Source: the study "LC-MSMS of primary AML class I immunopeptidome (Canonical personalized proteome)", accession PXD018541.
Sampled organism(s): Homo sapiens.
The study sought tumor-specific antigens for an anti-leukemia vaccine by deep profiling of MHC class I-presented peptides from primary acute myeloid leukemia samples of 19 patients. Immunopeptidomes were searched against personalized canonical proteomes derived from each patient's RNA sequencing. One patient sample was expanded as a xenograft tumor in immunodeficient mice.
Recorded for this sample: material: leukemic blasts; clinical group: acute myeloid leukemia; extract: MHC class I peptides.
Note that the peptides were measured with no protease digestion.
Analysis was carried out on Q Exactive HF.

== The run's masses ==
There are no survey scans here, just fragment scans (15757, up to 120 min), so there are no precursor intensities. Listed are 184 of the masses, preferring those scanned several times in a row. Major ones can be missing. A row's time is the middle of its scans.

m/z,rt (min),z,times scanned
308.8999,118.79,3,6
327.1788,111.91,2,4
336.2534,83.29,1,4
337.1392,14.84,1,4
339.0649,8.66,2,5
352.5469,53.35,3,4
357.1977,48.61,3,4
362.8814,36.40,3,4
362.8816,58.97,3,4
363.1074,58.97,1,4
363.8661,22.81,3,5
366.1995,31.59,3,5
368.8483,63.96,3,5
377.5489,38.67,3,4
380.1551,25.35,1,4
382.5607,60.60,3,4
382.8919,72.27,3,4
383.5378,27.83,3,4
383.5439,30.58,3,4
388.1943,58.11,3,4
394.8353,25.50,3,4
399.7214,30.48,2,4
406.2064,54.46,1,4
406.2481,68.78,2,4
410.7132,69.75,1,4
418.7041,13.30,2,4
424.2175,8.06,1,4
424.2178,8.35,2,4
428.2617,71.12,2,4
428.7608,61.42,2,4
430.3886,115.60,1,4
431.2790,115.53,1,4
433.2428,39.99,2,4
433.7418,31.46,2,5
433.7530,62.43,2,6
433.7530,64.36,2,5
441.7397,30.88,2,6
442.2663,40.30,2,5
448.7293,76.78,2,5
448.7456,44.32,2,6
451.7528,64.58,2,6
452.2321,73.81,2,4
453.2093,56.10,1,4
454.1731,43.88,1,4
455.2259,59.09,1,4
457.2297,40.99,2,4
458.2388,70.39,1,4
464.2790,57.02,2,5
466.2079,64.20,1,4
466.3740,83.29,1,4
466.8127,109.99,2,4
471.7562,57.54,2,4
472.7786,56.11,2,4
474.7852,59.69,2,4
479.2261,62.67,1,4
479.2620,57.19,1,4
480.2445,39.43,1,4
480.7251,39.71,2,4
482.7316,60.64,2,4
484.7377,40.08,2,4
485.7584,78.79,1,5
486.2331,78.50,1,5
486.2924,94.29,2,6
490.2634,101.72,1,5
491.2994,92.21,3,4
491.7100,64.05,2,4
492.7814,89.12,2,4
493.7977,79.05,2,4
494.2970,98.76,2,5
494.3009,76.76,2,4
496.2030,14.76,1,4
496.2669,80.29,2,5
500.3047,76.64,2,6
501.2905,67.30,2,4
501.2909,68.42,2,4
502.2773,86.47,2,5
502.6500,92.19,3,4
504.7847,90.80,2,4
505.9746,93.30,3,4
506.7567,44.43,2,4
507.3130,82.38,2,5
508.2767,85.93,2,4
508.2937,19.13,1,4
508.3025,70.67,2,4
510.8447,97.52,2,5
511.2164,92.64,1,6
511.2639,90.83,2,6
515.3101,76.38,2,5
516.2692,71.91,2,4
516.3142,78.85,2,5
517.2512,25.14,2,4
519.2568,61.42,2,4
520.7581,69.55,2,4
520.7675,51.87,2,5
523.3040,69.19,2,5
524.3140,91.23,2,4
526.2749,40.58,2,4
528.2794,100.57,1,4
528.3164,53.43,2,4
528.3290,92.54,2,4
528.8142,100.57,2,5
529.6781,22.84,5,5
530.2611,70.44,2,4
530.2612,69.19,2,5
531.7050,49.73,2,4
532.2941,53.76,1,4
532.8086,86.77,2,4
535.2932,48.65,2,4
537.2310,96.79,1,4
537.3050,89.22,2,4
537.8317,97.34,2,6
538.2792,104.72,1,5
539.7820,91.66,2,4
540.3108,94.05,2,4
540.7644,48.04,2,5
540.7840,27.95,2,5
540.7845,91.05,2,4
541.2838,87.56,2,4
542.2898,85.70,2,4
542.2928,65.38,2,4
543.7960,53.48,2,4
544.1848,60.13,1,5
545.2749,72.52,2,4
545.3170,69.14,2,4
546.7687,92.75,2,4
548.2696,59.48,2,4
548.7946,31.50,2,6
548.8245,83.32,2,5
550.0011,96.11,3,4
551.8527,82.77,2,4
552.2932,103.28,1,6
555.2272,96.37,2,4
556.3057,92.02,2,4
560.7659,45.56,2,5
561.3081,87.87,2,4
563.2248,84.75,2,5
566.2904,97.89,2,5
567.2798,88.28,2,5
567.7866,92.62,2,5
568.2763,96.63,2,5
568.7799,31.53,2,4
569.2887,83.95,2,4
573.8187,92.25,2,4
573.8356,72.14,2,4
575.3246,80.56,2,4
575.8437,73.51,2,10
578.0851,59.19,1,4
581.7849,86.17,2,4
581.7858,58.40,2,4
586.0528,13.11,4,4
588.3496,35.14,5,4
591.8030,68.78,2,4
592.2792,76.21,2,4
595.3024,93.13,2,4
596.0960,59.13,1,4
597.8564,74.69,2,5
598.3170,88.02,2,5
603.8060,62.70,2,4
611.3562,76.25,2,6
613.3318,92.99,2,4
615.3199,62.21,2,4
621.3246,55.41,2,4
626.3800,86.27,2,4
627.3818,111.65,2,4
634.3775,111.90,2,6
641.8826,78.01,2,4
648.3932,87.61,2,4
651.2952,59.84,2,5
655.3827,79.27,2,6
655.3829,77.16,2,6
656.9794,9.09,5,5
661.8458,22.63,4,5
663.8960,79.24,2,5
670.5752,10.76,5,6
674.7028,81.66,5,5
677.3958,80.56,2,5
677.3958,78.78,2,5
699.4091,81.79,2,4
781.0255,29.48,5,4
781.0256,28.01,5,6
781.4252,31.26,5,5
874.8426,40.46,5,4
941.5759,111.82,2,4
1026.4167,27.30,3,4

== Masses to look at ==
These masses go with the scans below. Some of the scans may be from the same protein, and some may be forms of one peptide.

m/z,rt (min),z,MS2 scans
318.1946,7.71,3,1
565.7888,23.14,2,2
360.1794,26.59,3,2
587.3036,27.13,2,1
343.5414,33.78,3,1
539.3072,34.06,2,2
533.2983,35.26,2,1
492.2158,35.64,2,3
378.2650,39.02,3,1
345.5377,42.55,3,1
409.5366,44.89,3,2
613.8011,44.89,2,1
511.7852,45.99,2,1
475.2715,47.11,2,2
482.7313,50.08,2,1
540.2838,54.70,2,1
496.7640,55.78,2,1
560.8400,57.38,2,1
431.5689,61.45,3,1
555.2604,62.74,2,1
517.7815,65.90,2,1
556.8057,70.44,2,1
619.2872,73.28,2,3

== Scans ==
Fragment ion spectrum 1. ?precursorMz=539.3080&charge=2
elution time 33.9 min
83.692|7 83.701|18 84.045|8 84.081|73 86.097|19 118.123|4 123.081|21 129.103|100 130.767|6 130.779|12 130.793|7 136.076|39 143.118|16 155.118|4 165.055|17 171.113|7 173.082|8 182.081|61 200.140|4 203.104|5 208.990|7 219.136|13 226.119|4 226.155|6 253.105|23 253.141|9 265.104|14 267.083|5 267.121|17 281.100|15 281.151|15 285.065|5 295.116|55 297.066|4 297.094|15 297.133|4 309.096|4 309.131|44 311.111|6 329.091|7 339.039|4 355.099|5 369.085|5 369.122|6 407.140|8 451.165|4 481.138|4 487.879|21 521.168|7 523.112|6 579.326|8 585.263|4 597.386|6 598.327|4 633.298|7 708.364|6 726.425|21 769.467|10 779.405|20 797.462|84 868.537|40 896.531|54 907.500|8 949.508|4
Assignments: 182.081 = y1; 281.151 = y2; 949.508 = y8; 200.140 = b2; 597.386 = b5; 726.425 = b6; 797.462 = b7; 896.531 = b8; 769.467 = a7; 868.537 = a8; 84.045 = Imm-E-18; 84.081 = Imm-K-17; 86.097 = Imm-L/I; 136.076 = Imm-Y
Leading candidate: KARIQEAVY (99%)

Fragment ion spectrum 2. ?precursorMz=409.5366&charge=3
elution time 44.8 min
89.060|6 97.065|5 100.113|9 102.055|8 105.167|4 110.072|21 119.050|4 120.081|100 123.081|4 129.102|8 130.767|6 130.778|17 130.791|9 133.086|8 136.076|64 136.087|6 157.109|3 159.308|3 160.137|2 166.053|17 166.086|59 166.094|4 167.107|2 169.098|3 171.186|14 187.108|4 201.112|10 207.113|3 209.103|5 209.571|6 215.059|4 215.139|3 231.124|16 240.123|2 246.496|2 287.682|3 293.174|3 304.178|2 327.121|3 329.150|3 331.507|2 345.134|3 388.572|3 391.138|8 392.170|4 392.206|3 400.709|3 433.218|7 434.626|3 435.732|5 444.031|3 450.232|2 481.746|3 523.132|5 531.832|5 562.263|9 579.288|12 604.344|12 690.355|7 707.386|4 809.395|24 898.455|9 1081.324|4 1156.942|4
Assignments: 166.086 = y1; 329.150 = y2; 304.178 = b2; 433.218 = b3; 562.263 = b4; 690.355 = b5; 898.455 = b7; 209.103 = internal-HA; 102.055 = Imm-E; 110.072 = Imm-H; 120.081 = Imm-F; 136.076 = Imm-Y
Leading candidate: RFEEKHAYF (99%)

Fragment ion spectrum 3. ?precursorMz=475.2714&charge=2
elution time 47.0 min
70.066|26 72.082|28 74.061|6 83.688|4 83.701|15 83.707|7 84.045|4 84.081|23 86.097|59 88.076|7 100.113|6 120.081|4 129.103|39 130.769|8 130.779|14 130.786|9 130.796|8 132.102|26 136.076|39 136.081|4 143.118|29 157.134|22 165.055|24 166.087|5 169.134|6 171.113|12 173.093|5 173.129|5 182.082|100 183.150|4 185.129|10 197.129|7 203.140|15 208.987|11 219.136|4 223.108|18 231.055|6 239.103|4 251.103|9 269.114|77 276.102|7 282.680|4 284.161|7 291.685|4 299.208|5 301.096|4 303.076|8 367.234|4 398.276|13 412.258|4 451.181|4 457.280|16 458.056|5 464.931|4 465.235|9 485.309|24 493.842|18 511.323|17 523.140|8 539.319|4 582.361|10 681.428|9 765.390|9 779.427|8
Assignments: 182.082 = y1; 269.114 = y2; 465.235 = y4; 779.427 = y7; 171.113 = b2; 299.208 = b3; 398.276 = b4; 485.309 = b5; 582.361 = b6; 291.685 = b6^2; 681.428 = b7; 251.103 = y2-18; 282.680 = b6-18^2; 143.118 = a2; 169.134 = internal-PV-28; 197.129 = internal-PV; 284.161 = internal-VSP; 412.258 = internal-KVSP; 70.066 = Imm-P; 72.082 = Imm-V; 84.081 = Imm-K-17; 136.076 = Imm-Y
Leading candidate: AVKVSPVSY (99%)

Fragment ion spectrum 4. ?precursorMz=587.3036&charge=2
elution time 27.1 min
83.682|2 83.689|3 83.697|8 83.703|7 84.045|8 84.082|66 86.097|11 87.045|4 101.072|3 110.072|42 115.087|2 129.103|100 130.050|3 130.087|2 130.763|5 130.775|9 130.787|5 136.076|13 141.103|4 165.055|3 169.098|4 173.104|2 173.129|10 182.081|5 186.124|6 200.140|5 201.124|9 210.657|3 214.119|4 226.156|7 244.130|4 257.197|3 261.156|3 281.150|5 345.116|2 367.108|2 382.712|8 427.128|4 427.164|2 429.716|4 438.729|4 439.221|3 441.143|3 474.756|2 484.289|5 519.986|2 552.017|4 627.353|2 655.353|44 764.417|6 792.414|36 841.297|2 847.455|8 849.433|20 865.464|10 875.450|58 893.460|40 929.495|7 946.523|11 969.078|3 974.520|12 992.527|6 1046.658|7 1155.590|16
Assignments: 182.081 = y1; 281.150 = y2; 484.289 = b4; 655.353 = b6; 792.414 = b7; 893.460 = b8; 992.527 = b9; 875.450 = b8-18; 974.520 = b9-18; 764.417 = a7; 865.464 = a8; 84.045 = Imm-E-18; 110.072 = Imm-H; 136.076 = Imm-Y
Leading candidate: RVVEGNHTVY (99%)

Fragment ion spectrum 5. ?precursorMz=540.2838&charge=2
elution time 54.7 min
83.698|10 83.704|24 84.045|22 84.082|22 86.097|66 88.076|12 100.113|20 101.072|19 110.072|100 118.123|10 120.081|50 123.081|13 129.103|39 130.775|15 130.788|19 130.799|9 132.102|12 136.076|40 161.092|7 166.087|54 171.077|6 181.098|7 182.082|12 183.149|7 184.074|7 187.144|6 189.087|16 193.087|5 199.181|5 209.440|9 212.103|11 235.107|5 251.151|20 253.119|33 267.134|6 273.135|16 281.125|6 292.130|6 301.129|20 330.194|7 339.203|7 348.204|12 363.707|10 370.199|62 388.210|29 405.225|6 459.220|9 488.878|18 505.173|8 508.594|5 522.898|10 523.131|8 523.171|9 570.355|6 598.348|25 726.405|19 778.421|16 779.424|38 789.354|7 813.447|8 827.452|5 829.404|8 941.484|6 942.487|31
Assignments: 166.087 = y1; 253.119 = y2; 251.151 = b2; 388.210 = b3; 598.348 = b5; 726.405 = b6; 363.707 = b6^2; 827.452 = b7; 235.107 = y2-18; 370.199 = b3-18; 405.225 = b7-18^2; 570.355 = a5; 161.092 = internal-TS-28; 171.077 = internal-TS-18; 189.087 = internal-TS; 339.203 = internal-PIQ; 348.204 = internal-LHP; 84.045 = Imm-Q-17; 86.097 = Imm-L/I; 101.072 = Imm-Q; 110.072 = Imm-H; 120.081 = Imm-F
Leading candidate: HLHPIQTSF (99%)

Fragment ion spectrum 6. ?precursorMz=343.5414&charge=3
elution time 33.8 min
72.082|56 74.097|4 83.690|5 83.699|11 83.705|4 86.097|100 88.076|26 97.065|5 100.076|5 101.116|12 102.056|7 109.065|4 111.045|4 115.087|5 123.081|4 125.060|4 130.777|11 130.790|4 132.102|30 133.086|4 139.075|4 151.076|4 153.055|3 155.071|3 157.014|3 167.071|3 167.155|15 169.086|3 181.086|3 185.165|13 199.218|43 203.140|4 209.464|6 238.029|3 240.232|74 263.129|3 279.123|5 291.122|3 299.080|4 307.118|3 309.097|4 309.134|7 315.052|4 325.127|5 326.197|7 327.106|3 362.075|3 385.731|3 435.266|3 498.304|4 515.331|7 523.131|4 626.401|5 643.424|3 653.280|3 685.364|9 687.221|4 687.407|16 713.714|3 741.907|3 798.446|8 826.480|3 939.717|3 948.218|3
Assignments: 132.102 = y1; 203.140 = y2; 498.304 = b4; 626.401 = b5; 826.480 = b7; 798.446 = y7-18; 185.165 = a2; 72.082 = Imm-V; 86.097 = Imm-L/I; 102.056 = Imm-E
Leading candidate: VLREKEAAL (95%)

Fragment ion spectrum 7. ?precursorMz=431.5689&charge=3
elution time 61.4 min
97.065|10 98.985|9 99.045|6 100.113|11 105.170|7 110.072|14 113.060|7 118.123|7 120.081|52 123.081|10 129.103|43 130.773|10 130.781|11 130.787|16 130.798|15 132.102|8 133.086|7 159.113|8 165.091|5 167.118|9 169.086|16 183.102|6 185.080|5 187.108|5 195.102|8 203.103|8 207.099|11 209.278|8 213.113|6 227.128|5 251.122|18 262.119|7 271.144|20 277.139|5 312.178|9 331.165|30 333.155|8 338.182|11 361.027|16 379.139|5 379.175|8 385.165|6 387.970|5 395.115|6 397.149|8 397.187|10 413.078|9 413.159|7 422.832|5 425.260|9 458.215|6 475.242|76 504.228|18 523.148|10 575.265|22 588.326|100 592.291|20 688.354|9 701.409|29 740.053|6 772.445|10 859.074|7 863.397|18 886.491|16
Assignments: 338.182 = y2; 475.242 = y3; 588.326 = y4; 701.409 = y5; 772.445 = y6; 886.491 = y7; 592.291 = b5; 458.215 = y3-17; 195.102 = b3-18^2; 504.228 = b4-17; 575.265 = b5-17; 688.354 = b6-17; 262.119 = internal-FN; 333.155 = internal-FNA; 110.072 = Imm-H; 120.081 = Imm-F
Leading candidate: KMFNALIHRY (99%)

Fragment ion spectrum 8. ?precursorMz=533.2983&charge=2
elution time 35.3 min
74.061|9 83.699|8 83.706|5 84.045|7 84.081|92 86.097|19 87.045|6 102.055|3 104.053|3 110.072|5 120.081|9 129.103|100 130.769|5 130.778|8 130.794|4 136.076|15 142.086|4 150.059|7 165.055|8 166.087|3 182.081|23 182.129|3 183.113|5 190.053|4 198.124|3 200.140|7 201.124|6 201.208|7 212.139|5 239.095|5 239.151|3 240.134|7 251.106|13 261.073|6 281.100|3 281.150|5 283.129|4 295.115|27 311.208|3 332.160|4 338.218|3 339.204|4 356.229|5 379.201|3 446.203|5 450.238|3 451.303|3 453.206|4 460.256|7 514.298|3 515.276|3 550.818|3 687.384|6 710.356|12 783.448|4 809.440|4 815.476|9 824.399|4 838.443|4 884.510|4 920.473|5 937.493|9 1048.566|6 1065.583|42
Assignments: 182.081 = y1; 281.150 = y2; 809.440 = y7; 937.493 = y8; 514.298 = b4; 884.510 = b8; 920.473 = y8-17; 239.151 = b2-18; 240.134 = b2-17; 74.061 = Imm-T; 84.045 = Imm-E-18; 84.081 = Imm-K-17; 86.097 = Imm-L/I; 102.055 = Imm-E; 136.076 = Imm-Y
Leading candidate: KQEKLGTVY (98%)

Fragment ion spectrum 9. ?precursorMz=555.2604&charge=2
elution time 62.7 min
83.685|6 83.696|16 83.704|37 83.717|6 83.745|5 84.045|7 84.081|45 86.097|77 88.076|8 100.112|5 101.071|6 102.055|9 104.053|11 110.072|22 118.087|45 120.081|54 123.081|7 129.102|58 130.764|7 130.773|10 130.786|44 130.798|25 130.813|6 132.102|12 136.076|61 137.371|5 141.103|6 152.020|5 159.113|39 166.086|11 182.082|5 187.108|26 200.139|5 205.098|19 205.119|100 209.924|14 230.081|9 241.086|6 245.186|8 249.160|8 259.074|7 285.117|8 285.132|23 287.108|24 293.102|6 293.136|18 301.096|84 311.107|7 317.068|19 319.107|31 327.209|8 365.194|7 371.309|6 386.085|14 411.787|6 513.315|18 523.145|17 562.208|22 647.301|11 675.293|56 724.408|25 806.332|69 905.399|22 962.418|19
Assignments: 118.087 = y1; 205.119 = y2; 311.107 = b2; 562.208 = b4; 675.293 = b5; 806.332 = b6; 905.399 = b7; 187.108 = y2-18; 647.301 = a5; 365.194 = internal-NHI; 86.097 = Imm-L/I; 104.053 = Imm-M; 110.072 = Imm-H; 136.076 = Imm-Y
Leading candidate: YM[Oxidation]NHIMVSV (99%)

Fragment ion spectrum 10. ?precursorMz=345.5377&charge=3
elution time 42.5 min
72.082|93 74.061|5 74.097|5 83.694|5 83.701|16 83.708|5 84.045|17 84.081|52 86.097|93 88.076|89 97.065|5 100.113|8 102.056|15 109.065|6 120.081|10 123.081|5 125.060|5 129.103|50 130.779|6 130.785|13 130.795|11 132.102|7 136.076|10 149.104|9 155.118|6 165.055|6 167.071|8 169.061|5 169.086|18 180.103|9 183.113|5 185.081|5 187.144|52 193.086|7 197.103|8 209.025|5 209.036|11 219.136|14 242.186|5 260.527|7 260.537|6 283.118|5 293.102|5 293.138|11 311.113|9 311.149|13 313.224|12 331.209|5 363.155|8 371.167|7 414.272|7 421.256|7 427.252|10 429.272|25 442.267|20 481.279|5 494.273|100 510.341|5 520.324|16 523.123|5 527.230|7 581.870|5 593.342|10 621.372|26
Assignments: 494.273 = y4; 593.342 = y5; 242.186 = b2; 313.224 = b3; 442.267 = b4; 414.272 = a4; 72.082 = Imm-V; 84.045 = Imm-E-18; 84.081 = Imm-K-17; 86.097 = Imm-L/I; 102.056 = Imm-E; 136.076 = Imm-Y
Leading candidate: KLAEVGRVY (98%)

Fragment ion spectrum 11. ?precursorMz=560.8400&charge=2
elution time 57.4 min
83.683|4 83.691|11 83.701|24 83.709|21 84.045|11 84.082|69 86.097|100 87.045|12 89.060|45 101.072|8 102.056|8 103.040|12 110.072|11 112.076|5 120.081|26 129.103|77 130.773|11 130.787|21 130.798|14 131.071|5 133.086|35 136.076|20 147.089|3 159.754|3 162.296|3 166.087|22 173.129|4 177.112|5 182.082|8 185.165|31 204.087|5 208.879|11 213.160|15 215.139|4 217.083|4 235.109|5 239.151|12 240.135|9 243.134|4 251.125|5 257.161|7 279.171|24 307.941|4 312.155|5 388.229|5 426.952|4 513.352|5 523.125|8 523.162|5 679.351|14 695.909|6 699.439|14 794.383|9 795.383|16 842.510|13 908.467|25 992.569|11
Assignments: 166.087 = y1; 279.171 = y2; 257.161 = b2; 513.352 = b4; 842.510 = b7; 239.151 = b2-18; 240.135 = b2-17; 84.045 = Imm-E-18; 84.082 = Imm-K-17; 86.097 = Imm-L/I; 101.072 = Imm-Q; 102.056 = Imm-E; 120.081 = Imm-F
Leading candidate: KQKKISELF (99%)

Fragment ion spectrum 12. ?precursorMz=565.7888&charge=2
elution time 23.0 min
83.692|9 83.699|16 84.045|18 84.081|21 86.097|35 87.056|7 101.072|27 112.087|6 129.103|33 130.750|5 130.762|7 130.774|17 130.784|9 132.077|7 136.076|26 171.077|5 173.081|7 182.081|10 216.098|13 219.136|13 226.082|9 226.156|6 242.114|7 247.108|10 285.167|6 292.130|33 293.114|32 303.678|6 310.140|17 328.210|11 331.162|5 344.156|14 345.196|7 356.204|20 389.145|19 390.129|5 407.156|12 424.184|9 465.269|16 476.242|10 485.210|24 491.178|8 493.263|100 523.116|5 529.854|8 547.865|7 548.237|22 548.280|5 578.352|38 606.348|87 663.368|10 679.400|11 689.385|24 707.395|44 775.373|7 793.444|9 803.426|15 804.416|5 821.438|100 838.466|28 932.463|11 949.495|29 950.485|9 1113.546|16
Assignments: 182.081 = y1; 310.140 = y2; 424.184 = y3; 775.373 = y6; 285.167 = b2; 356.204 = b3; 493.263 = b4; 606.348 = b5; 303.678 = b5^2; 707.395 = b6; 821.438 = b7; 949.495 = b8; 292.130 = y2-18; 293.114 = y2-17; 407.156 = y3-17; 476.242 = b4-17; 689.385 = b6-18; 345.196 = b6-18^2; 803.426 = b7-18; 804.416 = b7-17; 932.463 = b8-17; 328.210 = a3; 465.269 = a4; 578.352 = a5; 679.400 = a6; 793.444 = a7; 216.098 = internal-TN; 344.156 = internal-TNQ; 84.045 = Imm-Q-17; 86.097 = Imm-L/I; 87.056 = Imm-N; 101.072 = Imm-Q; 112.087 = Imm-R-17; 136.076 = Imm-Y
Leading candidate: RQAHLTNQY (99%)

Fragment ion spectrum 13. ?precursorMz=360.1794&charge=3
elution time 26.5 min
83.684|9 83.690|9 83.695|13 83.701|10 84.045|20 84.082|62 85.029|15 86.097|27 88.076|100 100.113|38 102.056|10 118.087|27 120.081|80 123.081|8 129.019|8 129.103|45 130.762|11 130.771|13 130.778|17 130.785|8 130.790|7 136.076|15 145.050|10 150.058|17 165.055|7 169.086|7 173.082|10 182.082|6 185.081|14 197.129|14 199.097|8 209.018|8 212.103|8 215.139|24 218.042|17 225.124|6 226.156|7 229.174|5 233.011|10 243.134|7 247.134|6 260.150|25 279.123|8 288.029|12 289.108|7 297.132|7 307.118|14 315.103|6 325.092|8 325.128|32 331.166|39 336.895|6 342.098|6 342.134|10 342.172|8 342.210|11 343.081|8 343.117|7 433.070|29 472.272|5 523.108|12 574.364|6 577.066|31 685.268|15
Assignments: none
Leading candidate: no peptide assigned

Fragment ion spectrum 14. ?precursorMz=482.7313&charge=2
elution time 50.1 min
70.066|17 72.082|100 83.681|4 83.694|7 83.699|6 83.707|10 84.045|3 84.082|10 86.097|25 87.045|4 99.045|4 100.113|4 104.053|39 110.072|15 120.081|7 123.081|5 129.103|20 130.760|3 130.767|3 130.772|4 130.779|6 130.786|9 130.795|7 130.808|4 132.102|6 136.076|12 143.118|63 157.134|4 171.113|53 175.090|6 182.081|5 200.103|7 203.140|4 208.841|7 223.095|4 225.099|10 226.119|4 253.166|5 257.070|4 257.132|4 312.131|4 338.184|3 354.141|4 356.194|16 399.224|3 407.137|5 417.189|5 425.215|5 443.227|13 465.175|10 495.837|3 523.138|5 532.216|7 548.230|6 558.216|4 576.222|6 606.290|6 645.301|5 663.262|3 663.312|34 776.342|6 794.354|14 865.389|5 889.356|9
Assignments: 132.102 = y1; 356.194 = y3; 443.227 = y4; 606.290 = y5; 663.312 = y6; 794.354 = y7; 865.389 = y8; 171.113 = b2; 417.189 = b8^2; 338.184 = y3-18; 425.215 = y4-18; 645.301 = y6-18; 776.342 = y7-18; 143.118 = a2; 225.099 = internal-SH; 312.131 = internal-SHS; 72.082 = Imm-V; 86.097 = Imm-L/I; 104.053 = Imm-M; 110.072 = Imm-H; 136.076 = Imm-Y
Leading candidate: VAMGYSHSL (99%)

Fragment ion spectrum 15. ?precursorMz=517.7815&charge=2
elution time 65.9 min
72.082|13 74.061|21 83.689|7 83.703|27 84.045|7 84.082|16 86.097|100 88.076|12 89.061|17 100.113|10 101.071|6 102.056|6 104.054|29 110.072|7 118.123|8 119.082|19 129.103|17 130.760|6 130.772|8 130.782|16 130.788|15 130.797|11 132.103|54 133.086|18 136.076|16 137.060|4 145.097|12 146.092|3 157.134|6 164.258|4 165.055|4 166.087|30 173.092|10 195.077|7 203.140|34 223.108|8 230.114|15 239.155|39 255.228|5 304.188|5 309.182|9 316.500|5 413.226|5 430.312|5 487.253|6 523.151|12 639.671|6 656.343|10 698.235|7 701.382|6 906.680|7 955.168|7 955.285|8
Assignments: 132.103 = y1; 203.140 = y2; 304.188 = y3; 230.114 = b2; 487.253 = b4; 74.061 = a1; 84.045 = Imm-E-18; 84.082 = Imm-K-17; 86.097 = Imm-L/I; 101.071 = Imm-Q; 102.056 = Imm-E; 104.054 = Imm-M
Leading candidate: TQKELMTAL (99%)

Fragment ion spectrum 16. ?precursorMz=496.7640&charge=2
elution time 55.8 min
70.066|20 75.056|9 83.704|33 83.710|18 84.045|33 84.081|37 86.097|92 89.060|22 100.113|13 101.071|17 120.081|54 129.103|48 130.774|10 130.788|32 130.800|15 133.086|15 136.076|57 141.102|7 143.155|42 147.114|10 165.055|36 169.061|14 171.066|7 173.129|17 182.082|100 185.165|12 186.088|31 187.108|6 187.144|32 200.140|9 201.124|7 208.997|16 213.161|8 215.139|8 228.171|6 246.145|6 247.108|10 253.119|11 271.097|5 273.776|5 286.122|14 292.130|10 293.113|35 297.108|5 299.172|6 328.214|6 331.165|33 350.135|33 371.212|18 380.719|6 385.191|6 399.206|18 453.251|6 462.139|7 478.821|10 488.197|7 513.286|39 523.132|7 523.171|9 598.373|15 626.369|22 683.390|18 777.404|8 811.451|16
Assignments: 182.082 = y1; 228.171 = b2; 513.286 = b5; 626.369 = b6; 683.390 = b7; 811.451 = b8; 292.130 = y2-18; 293.113 = y2-17; 350.135 = y3-17; 598.373 = a6; 286.122 = internal-GPM; 299.172 = internal-IGQ; 385.191 = internal-VGPM; 399.206 = internal-GPMI; 70.066 = Imm-P; 84.045 = Imm-Q-17; 84.081 = Imm-K-17; 86.097 = Imm-L/I; 101.071 = Imm-Q; 136.076 = Imm-Y
Leading candidate: KVGPMIGQY (99%)

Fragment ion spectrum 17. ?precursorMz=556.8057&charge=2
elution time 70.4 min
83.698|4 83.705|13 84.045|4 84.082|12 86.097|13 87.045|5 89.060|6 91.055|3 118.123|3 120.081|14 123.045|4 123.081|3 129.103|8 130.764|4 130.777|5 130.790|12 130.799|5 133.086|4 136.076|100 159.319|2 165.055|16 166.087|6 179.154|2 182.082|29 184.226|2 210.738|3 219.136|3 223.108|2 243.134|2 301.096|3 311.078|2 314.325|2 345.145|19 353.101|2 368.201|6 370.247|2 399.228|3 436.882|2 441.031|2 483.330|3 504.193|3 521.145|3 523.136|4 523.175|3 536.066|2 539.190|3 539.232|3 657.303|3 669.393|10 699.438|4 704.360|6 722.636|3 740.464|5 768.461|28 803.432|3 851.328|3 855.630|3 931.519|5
Assignments: 182.082 = y1; 345.145 = y2; 370.247 = b3; 483.330 = b4; 669.393 = b6; 768.461 = b7; 931.519 = b8; 740.464 = a7; 243.134 = internal-LE; 399.228 = internal-LEGV; 84.045 = Imm-E-18; 84.082 = Imm-K-17; 86.097 = Imm-L/I; 136.076 = Imm-Y
Leading candidate: KQILEGVYY (99%)

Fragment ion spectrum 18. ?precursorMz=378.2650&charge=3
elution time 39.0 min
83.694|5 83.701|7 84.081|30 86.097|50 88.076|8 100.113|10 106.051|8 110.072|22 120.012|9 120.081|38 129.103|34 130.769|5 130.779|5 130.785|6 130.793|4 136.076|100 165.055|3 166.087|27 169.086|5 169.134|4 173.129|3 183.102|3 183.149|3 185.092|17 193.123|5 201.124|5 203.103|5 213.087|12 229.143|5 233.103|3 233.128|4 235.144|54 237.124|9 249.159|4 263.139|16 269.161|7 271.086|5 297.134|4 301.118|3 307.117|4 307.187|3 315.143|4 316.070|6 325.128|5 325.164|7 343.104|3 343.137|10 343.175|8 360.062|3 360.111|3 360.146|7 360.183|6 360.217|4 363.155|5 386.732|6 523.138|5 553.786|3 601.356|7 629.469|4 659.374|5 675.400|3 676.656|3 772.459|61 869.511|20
Assignments: 629.469 = y5; 263.139 = b2; 235.144 = a2; 84.081 = Imm-K-17; 86.097 = Imm-L/I; 136.076 = Imm-Y
Leading candidate: VYLKKLKKL (70%) or something unlisted (30%)

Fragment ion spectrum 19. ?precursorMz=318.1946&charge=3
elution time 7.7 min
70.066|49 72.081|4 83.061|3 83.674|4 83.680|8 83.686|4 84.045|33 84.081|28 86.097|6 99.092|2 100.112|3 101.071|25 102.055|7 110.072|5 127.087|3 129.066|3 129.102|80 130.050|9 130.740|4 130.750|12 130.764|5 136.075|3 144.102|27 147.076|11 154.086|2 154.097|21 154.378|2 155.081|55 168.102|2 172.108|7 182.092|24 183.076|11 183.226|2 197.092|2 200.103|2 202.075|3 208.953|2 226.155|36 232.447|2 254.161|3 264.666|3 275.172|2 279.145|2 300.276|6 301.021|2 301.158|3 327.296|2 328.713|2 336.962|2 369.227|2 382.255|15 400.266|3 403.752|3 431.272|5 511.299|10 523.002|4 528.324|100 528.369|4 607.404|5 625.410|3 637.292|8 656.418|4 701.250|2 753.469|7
Assignments: 147.076 = y1; 275.172 = y2; 431.272 = y3; 528.324 = y4; 264.666 = y4^2; 656.418 = y5; 328.713 = y5^2; 753.469 = y6; 200.103 = b2; 403.752 = b7^2; 129.066 = y1-18; 130.050 = y1-17; 511.299 = y4-17; 182.092 = b2-18; 183.076 = b2-17; 279.145 = b3-18; 101.071 = a1; 172.108 = a2; 382.255 = internal-KPR; 607.404 = internal-PKPRK; 70.066 = Imm-P; 84.045 = Imm-Q-17; 84.081 = Imm-K-17
Leading candidate: QAPKPRKQ (99%)

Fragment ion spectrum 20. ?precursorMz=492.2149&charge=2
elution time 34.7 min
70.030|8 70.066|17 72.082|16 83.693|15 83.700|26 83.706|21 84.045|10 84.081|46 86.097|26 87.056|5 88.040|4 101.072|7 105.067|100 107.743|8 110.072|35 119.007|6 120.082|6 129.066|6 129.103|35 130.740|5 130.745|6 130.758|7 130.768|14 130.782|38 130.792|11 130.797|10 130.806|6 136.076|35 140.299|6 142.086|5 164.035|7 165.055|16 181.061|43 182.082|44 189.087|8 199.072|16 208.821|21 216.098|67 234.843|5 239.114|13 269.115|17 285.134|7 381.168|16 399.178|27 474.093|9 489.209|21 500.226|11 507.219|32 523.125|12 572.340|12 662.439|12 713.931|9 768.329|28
Assignments: 182.082 = y1; 269.115 = y2; 507.219 = y4; 768.329 = y6; 216.098 = b2; 489.209 = y4-18; 199.072 = b2-17; 399.178 = internal-NFH; 500.226 = internal-NFHT; 84.045 = Imm-Q-17; 87.056 = Imm-N; 101.072 = Imm-Q; 110.072 = Imm-H; 120.082 = Imm-F; 136.076 = Imm-Y
Leading candidate: SQNFHTSY (80%) or something unlisted (20%)

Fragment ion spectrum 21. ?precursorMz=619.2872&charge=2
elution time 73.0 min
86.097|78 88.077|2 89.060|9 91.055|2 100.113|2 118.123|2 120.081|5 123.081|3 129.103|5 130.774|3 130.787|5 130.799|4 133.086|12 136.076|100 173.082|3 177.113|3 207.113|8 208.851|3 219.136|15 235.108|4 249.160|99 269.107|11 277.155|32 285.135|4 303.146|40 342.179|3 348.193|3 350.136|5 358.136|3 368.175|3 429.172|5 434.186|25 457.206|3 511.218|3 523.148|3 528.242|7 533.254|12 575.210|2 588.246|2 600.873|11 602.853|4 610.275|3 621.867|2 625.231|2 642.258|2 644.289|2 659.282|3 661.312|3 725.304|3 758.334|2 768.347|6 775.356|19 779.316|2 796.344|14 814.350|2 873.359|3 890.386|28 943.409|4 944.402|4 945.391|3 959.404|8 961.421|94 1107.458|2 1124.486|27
Assignments: 303.146 = y2; 434.186 = y3; 533.254 = y4; 661.312 = y5; 775.356 = y6; 890.386 = y7; 961.421 = y8; 1124.486 = y9; 277.155 = b2; 348.193 = b3; 285.135 = y2-18; 644.289 = y5-17; 758.334 = y6-17; 873.359 = y7-17; 943.409 = y8-18; 944.402 = y8-17; 1107.458 = y9-17; 249.160 = a2; 207.113 = internal-YA-28; 235.108 = internal-YA; 269.107 = internal-MH; 342.179 = internal-NQV; 350.136 = internal-YAD; 358.136 = internal-DNQ; 368.175 = internal-VMH; 429.172 = internal-ADNQ; 457.206 = internal-DNQV; 86.097 = Imm-L/I; 120.081 = Imm-F; 136.076 = Imm-Y
Leading candidate: IYADNQVMHF (99%)

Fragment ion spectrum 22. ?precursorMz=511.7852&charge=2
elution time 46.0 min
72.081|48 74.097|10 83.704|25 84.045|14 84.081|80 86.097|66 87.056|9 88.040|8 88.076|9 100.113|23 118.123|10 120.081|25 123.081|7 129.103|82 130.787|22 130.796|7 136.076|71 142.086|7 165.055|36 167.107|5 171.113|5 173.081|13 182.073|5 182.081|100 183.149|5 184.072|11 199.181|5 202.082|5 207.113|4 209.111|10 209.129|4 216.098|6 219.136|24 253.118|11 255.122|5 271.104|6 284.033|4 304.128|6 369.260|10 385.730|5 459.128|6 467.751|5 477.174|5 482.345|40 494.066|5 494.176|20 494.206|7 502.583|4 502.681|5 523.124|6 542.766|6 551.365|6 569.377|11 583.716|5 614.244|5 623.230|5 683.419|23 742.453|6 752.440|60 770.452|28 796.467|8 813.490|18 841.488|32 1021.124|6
Assignments: 182.081 = y1; 253.118 = y2; 369.260 = b3; 482.345 = b4; 569.377 = b5; 683.419 = b6; 770.452 = b7; 385.730 = b7^2; 841.488 = b8; 551.365 = b5-18; 752.440 = b7-18; 742.453 = a7; 813.490 = a8; 184.072 = internal-SN-18; 202.082 = internal-SN; 72.081 = Imm-V; 86.097 = Imm-L/I; 87.056 = Imm-N; 136.076 = Imm-Y
Leading candidate: RVIISNSAY (99%)

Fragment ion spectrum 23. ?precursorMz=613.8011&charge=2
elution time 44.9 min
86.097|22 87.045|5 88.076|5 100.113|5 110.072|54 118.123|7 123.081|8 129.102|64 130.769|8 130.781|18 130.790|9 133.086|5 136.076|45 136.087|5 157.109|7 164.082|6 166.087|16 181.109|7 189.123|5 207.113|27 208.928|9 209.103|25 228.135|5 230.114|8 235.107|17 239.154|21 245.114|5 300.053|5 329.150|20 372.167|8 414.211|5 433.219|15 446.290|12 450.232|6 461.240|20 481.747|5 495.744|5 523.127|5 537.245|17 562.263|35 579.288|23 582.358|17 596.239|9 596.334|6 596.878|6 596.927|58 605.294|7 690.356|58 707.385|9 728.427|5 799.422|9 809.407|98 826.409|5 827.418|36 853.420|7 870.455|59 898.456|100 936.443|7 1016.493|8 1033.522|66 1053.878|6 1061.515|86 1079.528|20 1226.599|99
The same neutral mass as scan 2, at another charge and at about the same time. Shared peaks include scan 2's b3, b4, b5, b7, y1 and y2.
Assignments: 166.087 = y1; 329.150 = y2; 537.245 = y4; 433.219 = b3; 562.263 = b4; 690.356 = b5; 827.418 = b6; 414.211 = b6^2; 898.456 = b7; 1061.515 = b8; 809.407 = b6-18; 799.422 = a6; 870.455 = a7; 1033.522 = a8; 605.294 = precursor-17^2; 1226.599 = precursor; 181.109 = internal-HA-28; 207.113 = internal-AY-28; 209.103 = internal-HA; 235.107 = internal-AY; 372.167 = internal-HAY; 110.072 = Imm-H; 136.076 = Imm-Y
Leading candidate: RFEEKHAYF (99%)

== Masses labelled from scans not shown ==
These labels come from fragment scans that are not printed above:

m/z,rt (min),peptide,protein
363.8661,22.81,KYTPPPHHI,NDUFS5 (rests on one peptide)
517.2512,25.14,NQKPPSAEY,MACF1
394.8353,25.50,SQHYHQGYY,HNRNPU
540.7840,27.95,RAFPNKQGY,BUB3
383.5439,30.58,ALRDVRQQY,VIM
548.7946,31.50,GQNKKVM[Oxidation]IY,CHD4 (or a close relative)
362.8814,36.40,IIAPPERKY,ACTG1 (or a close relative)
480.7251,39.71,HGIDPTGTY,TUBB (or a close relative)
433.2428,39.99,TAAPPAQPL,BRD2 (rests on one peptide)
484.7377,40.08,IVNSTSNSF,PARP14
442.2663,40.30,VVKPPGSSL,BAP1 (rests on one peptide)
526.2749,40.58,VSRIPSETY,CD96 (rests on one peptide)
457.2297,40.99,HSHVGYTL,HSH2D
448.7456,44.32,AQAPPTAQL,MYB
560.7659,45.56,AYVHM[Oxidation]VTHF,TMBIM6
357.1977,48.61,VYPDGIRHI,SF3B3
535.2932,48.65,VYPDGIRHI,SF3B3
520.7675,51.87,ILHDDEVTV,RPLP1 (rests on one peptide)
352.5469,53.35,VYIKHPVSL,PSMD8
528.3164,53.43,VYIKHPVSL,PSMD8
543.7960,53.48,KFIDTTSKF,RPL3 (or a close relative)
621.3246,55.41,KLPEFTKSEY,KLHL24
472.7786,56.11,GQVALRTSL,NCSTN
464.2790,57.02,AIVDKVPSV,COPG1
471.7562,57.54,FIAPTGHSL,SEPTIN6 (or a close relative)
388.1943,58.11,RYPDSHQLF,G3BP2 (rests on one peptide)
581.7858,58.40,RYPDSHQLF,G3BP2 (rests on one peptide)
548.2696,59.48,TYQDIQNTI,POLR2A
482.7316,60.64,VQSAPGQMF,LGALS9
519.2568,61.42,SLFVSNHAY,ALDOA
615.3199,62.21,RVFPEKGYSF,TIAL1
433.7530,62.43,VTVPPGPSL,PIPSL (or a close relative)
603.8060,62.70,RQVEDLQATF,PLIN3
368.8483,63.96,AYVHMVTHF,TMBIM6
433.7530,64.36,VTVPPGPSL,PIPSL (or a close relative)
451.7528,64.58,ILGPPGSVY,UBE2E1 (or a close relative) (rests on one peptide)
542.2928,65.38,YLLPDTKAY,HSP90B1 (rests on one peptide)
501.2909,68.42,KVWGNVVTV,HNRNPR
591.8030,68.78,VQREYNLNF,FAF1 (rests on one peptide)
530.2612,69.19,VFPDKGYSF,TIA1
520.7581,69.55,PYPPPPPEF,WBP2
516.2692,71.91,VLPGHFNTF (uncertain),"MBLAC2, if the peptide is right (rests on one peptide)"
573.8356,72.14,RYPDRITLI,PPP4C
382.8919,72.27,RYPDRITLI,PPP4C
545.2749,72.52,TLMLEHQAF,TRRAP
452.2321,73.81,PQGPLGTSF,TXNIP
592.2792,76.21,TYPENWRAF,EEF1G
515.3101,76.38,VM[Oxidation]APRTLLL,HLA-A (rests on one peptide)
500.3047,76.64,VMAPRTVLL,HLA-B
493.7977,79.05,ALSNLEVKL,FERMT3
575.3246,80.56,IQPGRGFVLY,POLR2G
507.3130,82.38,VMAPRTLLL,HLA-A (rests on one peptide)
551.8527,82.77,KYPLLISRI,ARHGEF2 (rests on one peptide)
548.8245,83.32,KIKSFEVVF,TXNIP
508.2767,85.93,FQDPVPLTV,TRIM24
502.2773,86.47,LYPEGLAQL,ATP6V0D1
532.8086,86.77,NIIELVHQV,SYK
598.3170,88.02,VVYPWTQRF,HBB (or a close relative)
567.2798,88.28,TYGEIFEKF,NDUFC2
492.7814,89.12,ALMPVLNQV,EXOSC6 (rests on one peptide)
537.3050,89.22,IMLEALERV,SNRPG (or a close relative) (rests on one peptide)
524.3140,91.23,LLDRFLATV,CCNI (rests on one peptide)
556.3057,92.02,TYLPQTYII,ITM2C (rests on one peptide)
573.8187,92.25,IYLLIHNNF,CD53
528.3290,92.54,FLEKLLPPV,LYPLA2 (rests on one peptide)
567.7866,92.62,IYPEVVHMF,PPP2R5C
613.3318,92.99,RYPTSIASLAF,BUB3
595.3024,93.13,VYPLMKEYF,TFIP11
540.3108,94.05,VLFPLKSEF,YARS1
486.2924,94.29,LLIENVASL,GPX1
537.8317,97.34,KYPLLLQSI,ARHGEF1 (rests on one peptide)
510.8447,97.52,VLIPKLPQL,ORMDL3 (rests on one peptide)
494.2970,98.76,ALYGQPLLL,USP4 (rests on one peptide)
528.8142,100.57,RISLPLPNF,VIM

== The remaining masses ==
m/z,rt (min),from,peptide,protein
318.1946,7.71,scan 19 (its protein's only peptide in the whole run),QAPKPRKQ,"DCD, a contaminant (rests on one peptide)"
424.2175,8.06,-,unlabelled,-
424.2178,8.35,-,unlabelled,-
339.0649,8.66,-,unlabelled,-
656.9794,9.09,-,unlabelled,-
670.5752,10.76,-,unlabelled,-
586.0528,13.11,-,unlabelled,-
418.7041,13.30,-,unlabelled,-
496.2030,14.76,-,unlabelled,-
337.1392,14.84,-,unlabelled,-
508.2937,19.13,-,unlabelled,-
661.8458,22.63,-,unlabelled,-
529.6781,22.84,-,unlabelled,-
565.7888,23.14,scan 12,RQAHLTNQY,PABPC1
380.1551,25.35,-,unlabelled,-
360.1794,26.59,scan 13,unlabelled,-
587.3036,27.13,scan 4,RVVEGNHTVY,CYTH1
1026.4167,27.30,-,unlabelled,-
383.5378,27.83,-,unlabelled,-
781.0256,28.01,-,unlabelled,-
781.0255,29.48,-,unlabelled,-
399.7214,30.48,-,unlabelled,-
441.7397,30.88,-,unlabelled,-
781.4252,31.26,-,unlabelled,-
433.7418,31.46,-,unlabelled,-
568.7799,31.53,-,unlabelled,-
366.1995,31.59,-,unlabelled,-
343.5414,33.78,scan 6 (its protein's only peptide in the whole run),VLREKEAAL,LRIF1 (rests on one peptide)
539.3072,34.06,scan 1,KARIQEAVY,NUP210
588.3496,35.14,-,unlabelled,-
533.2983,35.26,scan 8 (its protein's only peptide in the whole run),KQEKLGTVY,NR3C1 (rests on one peptide)
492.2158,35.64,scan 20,SQNFHTSY (uncertain),"MACF1, if the peptide is right"
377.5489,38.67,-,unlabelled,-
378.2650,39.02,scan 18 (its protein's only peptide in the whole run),VYLKKLKKL (uncertain),"LEMD3, if the peptide is right (rests on one peptide)"
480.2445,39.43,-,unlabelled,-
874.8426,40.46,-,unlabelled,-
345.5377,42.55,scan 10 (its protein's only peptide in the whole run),KLAEVGRVY,ITGA2B (rests on one peptide)
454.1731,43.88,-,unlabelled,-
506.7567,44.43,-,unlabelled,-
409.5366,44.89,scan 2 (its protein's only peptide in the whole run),RFEEKHAYF,CRNKL1 (rests on one peptide)
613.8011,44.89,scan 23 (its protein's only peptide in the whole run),RFEEKHAYF,CRNKL1 (rests on one peptide)
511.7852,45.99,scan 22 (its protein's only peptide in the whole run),RVIISNSAY,GTPBP6 (rests on one peptide)
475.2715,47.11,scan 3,AVKVSPVSY,NUP210
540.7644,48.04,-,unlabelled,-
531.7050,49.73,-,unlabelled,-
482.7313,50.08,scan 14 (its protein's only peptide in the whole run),VAMGYSHSL,RCC2 (rests on one peptide)
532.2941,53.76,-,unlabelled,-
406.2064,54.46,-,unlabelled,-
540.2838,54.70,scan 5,HLHPIQTSF,NUP210
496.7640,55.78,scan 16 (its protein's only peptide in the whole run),KVGPMIGQY,WDR45 (rests on one peptide)
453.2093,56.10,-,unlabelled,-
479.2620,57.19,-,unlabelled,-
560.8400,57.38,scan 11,KQKKISELF,POLE
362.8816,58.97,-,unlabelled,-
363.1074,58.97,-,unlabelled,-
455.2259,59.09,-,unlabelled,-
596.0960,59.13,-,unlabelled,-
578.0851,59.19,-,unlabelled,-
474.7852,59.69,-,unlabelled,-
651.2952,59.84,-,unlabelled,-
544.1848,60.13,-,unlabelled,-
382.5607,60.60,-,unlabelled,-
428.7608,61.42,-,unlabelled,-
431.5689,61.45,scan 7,KMFNALIHRY,MACF1
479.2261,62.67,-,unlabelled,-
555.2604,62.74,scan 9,YM[Oxidation]NHIMVSV,ETV6
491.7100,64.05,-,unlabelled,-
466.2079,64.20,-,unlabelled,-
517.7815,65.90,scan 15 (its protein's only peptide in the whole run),TQKELMTAL,PER1 (rests on one peptide)
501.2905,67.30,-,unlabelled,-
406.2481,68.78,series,"likely a PEG-type polymer or detergent, one of a series with steps of C2H4O",-
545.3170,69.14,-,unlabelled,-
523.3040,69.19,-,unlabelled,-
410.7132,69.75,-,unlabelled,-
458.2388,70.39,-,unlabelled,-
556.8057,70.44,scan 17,KQILEGVYY,STK17B
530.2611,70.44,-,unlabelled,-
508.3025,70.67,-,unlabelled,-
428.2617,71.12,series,"likely a PEG-type polymer or detergent, one of a series with steps of C2H4O",-
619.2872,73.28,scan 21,IYADNQVMHF,POLE
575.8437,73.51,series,"likely a PEG-type polymer or detergent, one of a series with steps of C2H4O",-
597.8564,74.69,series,"likely a PEG-type polymer or detergent, one of a series with steps of C2H4O",-
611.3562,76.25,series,"likely a PEG-type polymer or detergent, one of a series with steps of C2H4O",-
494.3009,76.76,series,"likely a PEG-type polymer or detergent, one of a series with steps of C2H4O",-
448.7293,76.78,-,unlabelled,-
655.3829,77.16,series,"likely a PEG-type polymer or detergent, one of a series with steps of C2H4O",-
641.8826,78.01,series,"likely a PEG-type polymer or detergent, one of a series with steps of C2H4O",-
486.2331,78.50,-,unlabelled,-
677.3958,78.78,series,"likely a PEG-type polymer or detergent, one of a series with steps of C2H4O",-
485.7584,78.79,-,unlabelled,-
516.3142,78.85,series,"likely a PEG-type polymer or detergent, one of a series with steps of C2H4O",-
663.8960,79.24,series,"likely a PEG-type polymer or detergent, one of a series with steps of C2H4O",-
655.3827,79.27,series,"likely a PEG-type polymer or detergent, one of a series with steps of C2H4O",-
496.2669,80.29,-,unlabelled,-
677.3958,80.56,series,"likely a PEG-type polymer or detergent, one of a series with steps of C2H4O",-
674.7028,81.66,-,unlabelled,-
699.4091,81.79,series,"likely a PEG-type polymer or detergent, one of a series with steps of C2H4O",-
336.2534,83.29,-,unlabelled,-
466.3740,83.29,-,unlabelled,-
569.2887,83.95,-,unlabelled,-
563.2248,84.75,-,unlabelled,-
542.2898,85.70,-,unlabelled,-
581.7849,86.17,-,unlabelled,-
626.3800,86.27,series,"likely a PEG-type polymer or detergent, one of a series with steps of C2H4O",-
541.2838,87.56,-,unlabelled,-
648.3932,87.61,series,"likely a PEG-type polymer or detergent, one of a series with steps of C2H4O",-
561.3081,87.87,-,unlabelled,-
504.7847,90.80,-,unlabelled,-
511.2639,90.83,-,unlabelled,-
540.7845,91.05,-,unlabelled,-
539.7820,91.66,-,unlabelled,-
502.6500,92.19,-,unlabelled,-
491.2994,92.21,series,"likely a PEG-type polymer or detergent, one of a series with steps of C2H4O",-
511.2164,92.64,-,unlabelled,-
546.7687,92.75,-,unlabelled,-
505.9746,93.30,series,"likely a PEG-type polymer or detergent, one of a series with steps of C2H4O",-
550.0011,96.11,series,"likely a PEG-type polymer or detergent, one of a series with steps of C2H4O",-
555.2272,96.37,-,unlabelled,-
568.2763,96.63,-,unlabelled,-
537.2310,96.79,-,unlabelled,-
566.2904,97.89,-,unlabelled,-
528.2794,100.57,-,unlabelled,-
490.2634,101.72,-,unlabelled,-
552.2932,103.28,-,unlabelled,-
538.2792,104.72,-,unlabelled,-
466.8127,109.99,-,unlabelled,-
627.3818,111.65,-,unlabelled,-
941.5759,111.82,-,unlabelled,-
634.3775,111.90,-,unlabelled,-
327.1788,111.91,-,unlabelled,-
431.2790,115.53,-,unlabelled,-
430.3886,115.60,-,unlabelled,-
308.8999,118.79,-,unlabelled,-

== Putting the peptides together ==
- Scans 1, 3 and 5: 3 peptides of Nuclear pore membrane glycoprotein 210 (NUP210, Q8TEM1). These scans cover residues 219-227, 1368-1376 and 1561-1569 of its 1887 residues.
- Scans 11 and 21: 2 peptides of DNA polymerase epsilon catalytic subunit A (POLE, Q07864). These scans cover residues 1179-1187 and 1812-1821 of its 2286 residues.